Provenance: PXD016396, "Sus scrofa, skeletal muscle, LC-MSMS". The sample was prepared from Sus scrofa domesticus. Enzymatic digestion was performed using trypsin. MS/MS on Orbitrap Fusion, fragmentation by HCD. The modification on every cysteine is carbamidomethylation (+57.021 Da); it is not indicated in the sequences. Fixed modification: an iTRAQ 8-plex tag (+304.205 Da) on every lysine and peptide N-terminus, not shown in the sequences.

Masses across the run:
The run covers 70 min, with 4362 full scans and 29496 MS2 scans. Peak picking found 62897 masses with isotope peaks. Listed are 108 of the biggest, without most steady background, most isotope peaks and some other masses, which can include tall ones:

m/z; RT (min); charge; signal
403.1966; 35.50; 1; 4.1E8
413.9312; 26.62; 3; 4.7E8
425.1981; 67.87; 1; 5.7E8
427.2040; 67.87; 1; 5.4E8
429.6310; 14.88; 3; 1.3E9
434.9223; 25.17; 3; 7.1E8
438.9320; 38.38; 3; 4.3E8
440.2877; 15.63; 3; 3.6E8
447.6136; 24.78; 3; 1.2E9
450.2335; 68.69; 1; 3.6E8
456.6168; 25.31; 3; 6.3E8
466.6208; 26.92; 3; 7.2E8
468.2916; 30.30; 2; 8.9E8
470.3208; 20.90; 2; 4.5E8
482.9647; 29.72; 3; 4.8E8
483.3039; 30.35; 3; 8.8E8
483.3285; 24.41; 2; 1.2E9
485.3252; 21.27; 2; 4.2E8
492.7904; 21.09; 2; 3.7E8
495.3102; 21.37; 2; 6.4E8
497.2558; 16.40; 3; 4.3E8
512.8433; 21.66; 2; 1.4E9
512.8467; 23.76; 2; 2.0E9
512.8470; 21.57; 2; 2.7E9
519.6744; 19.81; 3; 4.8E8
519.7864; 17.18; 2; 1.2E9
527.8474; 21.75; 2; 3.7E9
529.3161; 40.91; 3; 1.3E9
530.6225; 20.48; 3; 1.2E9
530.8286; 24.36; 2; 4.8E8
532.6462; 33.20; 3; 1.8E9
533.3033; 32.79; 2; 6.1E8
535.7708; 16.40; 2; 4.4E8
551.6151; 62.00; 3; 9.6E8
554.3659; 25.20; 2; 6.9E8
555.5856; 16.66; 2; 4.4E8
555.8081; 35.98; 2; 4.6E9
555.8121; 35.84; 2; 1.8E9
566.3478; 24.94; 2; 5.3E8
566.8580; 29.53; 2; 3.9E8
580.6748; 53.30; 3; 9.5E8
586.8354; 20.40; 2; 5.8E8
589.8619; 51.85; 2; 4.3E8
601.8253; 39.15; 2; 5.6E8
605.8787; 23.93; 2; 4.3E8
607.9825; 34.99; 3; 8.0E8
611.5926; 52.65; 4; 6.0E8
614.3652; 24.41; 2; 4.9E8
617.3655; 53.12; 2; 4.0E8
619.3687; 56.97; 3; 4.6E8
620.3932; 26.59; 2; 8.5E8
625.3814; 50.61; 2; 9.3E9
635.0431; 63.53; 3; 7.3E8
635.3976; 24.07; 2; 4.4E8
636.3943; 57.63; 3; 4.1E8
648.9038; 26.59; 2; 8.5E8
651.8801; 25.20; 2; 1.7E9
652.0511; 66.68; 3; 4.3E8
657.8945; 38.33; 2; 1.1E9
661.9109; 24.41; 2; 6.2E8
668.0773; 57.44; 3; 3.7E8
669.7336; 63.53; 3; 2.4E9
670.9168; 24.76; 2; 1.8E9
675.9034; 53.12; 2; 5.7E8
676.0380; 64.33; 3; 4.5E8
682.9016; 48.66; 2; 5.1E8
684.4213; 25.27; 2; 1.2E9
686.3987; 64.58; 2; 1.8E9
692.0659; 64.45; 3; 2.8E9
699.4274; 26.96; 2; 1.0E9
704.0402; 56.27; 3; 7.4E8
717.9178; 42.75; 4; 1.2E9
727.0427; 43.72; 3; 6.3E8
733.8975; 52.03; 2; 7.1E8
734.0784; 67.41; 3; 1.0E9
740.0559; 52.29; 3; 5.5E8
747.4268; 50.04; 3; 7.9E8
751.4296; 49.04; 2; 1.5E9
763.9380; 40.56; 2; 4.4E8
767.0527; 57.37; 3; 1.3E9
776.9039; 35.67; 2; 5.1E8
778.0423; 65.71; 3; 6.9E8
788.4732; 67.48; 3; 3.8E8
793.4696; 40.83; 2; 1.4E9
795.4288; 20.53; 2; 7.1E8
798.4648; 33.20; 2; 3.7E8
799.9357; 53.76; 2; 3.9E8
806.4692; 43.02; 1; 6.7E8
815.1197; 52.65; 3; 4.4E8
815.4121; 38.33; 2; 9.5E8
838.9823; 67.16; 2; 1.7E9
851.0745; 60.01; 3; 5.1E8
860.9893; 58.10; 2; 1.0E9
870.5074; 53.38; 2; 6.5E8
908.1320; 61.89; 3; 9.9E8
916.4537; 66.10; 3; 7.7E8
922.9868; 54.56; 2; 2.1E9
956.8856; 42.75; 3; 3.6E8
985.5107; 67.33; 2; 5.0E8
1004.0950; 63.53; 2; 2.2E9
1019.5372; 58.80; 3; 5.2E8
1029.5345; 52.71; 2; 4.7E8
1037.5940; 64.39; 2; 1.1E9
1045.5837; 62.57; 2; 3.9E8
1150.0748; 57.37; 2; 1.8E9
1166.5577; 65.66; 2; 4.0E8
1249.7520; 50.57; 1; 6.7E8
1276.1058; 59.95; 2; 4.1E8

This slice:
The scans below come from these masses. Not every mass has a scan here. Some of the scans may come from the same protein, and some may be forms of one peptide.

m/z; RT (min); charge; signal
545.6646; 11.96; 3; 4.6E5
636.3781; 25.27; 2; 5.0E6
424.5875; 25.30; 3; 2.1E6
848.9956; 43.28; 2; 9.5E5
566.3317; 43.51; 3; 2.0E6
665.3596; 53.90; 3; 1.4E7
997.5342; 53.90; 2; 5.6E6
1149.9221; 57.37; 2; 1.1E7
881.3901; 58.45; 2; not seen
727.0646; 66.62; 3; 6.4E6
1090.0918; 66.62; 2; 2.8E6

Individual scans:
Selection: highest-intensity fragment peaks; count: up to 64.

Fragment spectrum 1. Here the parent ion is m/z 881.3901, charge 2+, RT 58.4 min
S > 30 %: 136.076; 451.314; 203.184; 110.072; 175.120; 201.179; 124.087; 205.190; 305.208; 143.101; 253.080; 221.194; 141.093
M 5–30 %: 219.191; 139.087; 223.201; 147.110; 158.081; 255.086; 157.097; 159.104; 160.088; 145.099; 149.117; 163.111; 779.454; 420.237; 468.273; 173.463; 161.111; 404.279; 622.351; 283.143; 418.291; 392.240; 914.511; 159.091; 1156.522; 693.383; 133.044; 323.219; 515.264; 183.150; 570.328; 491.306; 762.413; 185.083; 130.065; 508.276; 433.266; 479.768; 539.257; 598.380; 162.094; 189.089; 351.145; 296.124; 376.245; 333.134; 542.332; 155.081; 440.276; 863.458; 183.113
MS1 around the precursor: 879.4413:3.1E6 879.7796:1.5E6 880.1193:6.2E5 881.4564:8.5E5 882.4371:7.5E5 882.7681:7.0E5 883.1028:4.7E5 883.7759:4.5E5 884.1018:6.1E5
Putative IDs:
1. SVMASCSEYFYN	60%
2. other	40%
Source protein: Kelch-like protein 31 (KLHL31, A0A8D1QUD8), if the peptide is right
Identified fragments: 136.076 [imm Y], 305.208 [intact tag], 622.351 [b(3)], 392.240 [b(1)], 1156.522 [b(8)], 693.383 [b(4)], 133.044 [imm C(cam)], 491.306 [b(2)], 762.413 [b(5)-18], 296.124 [y(2)]

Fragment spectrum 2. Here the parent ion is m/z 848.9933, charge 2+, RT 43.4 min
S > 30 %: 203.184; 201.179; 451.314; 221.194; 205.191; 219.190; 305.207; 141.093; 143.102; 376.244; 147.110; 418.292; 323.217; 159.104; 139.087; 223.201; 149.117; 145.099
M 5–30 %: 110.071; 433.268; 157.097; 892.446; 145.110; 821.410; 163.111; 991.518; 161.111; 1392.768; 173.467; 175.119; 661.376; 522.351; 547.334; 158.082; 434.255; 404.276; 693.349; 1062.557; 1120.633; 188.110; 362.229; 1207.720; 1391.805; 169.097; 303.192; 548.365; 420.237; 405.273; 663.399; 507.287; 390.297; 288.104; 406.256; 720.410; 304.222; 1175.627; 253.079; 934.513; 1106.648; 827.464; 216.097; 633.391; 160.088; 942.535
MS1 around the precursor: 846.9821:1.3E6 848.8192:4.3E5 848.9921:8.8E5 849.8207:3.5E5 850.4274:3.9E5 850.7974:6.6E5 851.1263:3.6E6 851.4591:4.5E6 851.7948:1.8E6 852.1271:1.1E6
Putative IDs:
1. AMGEQAVALAK	99%
Source protein: Propionyl-CoA carboxylase alpha chain, mitochondrial (PCCA, P0DTA4)
Identified fragments: 451.314 [y(1)], 376.244 [b(1)], 892.446 [b(6)], 821.410 [b(5)], 991.518 [b(7)], 661.376 [y(10)(2+)], 522.351 [y(2)], 693.349 [b(4)], 1062.557 [b(8)], 507.287 [b(2)], 1175.627 [b(9)]

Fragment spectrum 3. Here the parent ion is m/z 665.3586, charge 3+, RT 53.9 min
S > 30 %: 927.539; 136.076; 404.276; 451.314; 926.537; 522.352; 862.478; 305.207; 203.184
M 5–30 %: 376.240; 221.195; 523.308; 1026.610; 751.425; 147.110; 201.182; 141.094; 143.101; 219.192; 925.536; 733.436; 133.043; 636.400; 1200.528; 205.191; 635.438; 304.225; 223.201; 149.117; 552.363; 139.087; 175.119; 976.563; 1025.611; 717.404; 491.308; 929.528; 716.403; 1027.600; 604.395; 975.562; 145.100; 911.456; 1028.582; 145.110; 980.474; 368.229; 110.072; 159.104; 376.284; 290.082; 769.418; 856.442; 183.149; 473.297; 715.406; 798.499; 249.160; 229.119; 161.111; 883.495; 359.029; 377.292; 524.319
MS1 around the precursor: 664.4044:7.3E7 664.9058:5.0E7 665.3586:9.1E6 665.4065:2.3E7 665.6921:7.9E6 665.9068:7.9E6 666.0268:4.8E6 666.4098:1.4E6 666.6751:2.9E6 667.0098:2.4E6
Putative IDs:
1. VSLEEIYSGCTK	99%
Source protein: DnaJ heat shock protein family (Hsp40) member B4 (DNAJB4, A0A8D0MM43)
Identified fragments: 136.076 [imm Y], 404.276 [b(1)], 451.314 [y(1)], 862.478 [b(5)], 733.436 [b(4)], 133.043 [imm C(cam)], 552.363 [y(2)], 976.563 [b(6) iso1], 491.308 [b(2)], 604.395 [b(3)], 975.562 [b(6)], 376.284 [a(1)], 769.418 [y(4)], 856.442 [y(5)], 473.297 [b(2)-18]

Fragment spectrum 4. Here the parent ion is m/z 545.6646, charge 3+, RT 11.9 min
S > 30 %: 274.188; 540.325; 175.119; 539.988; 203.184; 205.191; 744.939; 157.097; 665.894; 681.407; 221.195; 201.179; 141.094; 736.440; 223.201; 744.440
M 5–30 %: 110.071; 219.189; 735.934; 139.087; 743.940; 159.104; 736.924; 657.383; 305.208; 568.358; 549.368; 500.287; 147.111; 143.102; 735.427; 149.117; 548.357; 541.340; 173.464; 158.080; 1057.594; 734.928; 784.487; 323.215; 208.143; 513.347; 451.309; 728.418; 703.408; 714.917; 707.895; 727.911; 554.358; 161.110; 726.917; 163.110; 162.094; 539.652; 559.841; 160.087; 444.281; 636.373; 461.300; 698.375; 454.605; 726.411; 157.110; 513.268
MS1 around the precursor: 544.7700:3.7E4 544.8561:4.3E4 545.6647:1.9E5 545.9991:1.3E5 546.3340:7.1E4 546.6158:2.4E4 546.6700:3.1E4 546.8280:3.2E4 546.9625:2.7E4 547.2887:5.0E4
Putative IDs:
1. RNQKPEVR	45%
2. other	55%
Source protein: Large ribosomal subunit protein eL24 (RPL24, A0A8D1V0U5), if the peptide is right
Identified fragments: 274.188 [y(2)], 540.325 [parent-17(3+) iso1], 175.119 [y(1)], 539.988 [parent-17(3+)], 681.407 [b(6)(2+)], 568.358 [b(4)(2+)], 500.287 [y(4)], 703.408 [b(3)], 559.841 [b(4)-17(2+)], 157.110 [y(1)-18]

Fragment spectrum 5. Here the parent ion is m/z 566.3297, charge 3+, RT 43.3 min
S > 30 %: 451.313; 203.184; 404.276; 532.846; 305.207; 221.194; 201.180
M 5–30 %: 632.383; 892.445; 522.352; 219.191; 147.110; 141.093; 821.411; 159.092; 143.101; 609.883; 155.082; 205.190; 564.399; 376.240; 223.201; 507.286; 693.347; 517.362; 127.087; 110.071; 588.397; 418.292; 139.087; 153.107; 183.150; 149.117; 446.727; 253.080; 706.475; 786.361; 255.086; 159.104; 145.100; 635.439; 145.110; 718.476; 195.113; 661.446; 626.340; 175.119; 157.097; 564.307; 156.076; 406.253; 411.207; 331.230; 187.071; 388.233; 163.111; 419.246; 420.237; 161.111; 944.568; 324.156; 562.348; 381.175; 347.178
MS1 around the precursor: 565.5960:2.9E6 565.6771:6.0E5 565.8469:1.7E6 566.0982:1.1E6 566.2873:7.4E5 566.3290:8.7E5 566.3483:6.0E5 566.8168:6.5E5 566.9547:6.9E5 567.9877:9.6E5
Same neutral mass as scan 2, in a different charge state and at about the same time. Recurring here: that scan's b(1), b(2), b(4), b(5), b(6), y(1) and y(2).
Putative IDs:
1. AMGEQAVALAK	99%
Source protein: Propionyl-CoA carboxylase alpha chain, mitochondrial (PCCA, P0DTA4)
Identified fragments: 451.313 [y(1)], 892.445 [b(6)], 522.352 [y(2)], 821.411 [b(5)], 376.240 [b(1)], 507.286 [b(2)], 693.347 [b(4)], 706.475 [y(4)], 635.439 [y(3)], 564.307 [b(3)]

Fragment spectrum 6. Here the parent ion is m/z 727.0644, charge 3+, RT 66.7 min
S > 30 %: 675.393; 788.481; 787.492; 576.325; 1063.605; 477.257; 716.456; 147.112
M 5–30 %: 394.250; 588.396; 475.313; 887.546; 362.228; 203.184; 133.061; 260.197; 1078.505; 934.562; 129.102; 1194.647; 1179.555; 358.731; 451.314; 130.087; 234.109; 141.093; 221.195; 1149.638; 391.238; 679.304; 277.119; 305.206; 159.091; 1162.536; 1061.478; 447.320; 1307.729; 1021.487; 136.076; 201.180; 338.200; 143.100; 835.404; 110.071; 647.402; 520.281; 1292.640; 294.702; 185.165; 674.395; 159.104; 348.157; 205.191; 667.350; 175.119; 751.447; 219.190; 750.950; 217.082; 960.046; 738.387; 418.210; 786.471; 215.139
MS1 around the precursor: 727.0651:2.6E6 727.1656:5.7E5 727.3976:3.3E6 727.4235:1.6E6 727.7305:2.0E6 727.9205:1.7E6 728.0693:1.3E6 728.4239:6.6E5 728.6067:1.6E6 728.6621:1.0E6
Putative IDs:
1. GDVVIVLTGWRPGSGFTN	99%
Source protein: Multifunctional fusion protein (PKM, A0A8D0Y5R0)
Identified fragments: 675.393 [b(4)], 788.481 [b(5)], 576.325 [b(3)], 477.257 [b(2)], 887.546 [b(6)], 362.228 [b(1)], 133.061 [y(1)], 1078.505 [y(10)], 1179.555 [y(11)], 234.109 [y(2)], 679.304 [y(7)], 159.091 [imm W], 1162.536 [y(11)-17], 1061.478 [y(10)-17], 1021.487 [y(9)], 835.404 [y(8)], 647.402 [a(4)], 1292.640 [y(12)], 751.447 [b(11)(2+) iso1], 750.950 [b(11)(2+)], 217.082 [y(2)-17], 418.210 [y(8)(2+)], 215.139 [internal-LT]

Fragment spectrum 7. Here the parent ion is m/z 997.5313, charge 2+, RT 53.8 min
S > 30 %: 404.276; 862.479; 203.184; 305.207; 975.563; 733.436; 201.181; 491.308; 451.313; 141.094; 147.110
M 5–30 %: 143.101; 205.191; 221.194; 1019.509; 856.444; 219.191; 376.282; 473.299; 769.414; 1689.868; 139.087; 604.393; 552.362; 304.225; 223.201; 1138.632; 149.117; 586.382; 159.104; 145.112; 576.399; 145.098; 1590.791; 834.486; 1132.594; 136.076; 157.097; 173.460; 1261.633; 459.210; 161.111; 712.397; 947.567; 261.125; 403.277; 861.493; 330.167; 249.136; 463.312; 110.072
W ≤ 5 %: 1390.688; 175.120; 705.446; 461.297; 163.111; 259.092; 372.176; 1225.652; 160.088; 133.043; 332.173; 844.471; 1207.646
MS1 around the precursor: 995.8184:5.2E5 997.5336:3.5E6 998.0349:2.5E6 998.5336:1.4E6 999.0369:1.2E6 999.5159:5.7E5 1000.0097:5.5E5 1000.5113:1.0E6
Same neutral mass as scan 3, at another charge and at about the same time. Recurring here: that scan's b(3), b(4), b(5), b(6), y(1), y(2), y(4) and y(5).
Putative IDs:
1. VSLEEIYSGCTK	99%
Source protein: DnaJ heat shock protein family (Hsp40) member B4 (DNAJB4, A0A8D0MM43)
Identified fragments: 404.276 [b(1)], 862.479 [b(5)], 975.563 [b(6)], 733.436 [b(4)], 491.308 [b(2)], 451.313 [y(1)], 1019.509 [y(6)], 856.444 [y(5)], 376.282 [a(1)], 473.299 [b(2)-18], 769.414 [y(4)], 604.393 [b(3)], 552.362 [y(2)], 1138.632 [b(7)], 586.382 [b(3)-18], 576.399 [a(3)], 1590.791 [y(11)], 834.486 [a(5)], 1132.594 [y(7)], 136.076 [imm Y], 1261.633 [y(8)], 459.210 [internal-SLEE], 712.397 [y(3)], 947.567 [a(6)], 330.167 [internal-SLE], 463.312 [a(2)], 1390.688 [y(9)], 705.446 [a(4)], 259.092 [internal-EE], 372.176 [internal-LEE], 1225.652 [b(8)], 133.043 [imm C(cam)], 844.471 [b(5)-18], 1207.646 [b(8)-18]

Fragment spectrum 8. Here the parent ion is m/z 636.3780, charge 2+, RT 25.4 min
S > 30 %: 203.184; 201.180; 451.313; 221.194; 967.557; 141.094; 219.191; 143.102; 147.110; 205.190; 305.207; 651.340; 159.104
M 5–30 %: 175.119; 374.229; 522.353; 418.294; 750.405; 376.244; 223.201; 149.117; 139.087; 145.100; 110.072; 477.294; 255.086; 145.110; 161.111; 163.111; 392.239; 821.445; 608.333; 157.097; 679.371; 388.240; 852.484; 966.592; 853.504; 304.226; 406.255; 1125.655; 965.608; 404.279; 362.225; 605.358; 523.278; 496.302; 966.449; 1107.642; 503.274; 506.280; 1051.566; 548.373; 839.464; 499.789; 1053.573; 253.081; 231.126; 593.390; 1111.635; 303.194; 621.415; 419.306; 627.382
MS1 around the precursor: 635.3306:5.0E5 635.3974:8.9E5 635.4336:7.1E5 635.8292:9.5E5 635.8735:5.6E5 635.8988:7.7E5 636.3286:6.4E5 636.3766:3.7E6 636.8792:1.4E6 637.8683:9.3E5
Putative IDs:
1. TAMAAAK	90%
Source protein: Large ribosomal subunit protein eL24 (RPL24, A0A8D1V0U5)
Identified fragments: 451.313 [y(1)], 305.207 [intact tag], 522.353 [y(2)], 750.405 [b(5)], 477.294 [b(2)], 821.445 [b(6)], 608.333 [b(3)], 679.371 [b(4)], 406.255 [b(1)], 593.390 [y(3)], 627.382 [parent-18(2+)]

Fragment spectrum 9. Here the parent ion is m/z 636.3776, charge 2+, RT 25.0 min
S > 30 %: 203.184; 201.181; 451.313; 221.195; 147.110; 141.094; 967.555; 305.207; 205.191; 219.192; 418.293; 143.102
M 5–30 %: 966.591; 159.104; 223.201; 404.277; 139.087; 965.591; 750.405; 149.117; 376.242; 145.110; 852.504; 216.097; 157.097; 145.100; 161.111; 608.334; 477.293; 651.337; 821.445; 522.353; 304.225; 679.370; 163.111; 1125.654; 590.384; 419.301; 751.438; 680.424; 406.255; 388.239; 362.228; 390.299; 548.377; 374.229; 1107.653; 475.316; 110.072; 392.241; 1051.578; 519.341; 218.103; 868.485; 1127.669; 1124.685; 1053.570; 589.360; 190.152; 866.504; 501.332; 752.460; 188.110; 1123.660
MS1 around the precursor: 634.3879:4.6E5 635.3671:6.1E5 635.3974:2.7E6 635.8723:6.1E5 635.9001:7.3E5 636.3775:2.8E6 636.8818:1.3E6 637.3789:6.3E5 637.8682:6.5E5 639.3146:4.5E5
The same precursor as scan 8 and at about the same time. Shared peaks include that scan's b(1), b(2), b(3), b(4), b(5), b(6), y(1) and y(2).
Putative IDs:
1. TAMAAAK	90%
Source protein: Large ribosomal subunit protein eL24 (RPL24, A0A8D1V0U5)
Identified fragments: 451.313 [y(1)], 750.405 [b(5)], 608.334 [b(3)], 477.293 [b(2)], 821.445 [b(6)], 522.353 [y(2)], 679.370 [b(4)], 406.255 [b(1)], 866.504 [y(6)]

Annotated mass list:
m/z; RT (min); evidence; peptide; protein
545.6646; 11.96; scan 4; RNQKPEVR (only a guess); RPL24, if the peptide is right
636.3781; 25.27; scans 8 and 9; TAMAAAK; RPL24
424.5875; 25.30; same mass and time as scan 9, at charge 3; TAMAAAK; RPL24
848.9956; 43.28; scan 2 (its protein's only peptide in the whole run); AMGEQAVALAK; PCCA (rests on one peptide)
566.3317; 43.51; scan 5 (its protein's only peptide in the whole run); AMGEQAVALAK; PCCA (rests on one peptide)
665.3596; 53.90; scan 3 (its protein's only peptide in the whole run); VSLEEIYSGCTK; DNAJB4 (rests on one peptide)
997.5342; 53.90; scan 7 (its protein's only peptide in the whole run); VSLEEIYSGCTK; DNAJB4 (rests on one peptide)
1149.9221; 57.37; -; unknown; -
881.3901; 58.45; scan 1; SVMASCSEYFYN (uncertain); KLHL31, if the peptide is right
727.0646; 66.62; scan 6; GDVVIVLTGWRPGSGFTN; PKM
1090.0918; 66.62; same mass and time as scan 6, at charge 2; GDVVIVLTGWRPGSGFTN; PKM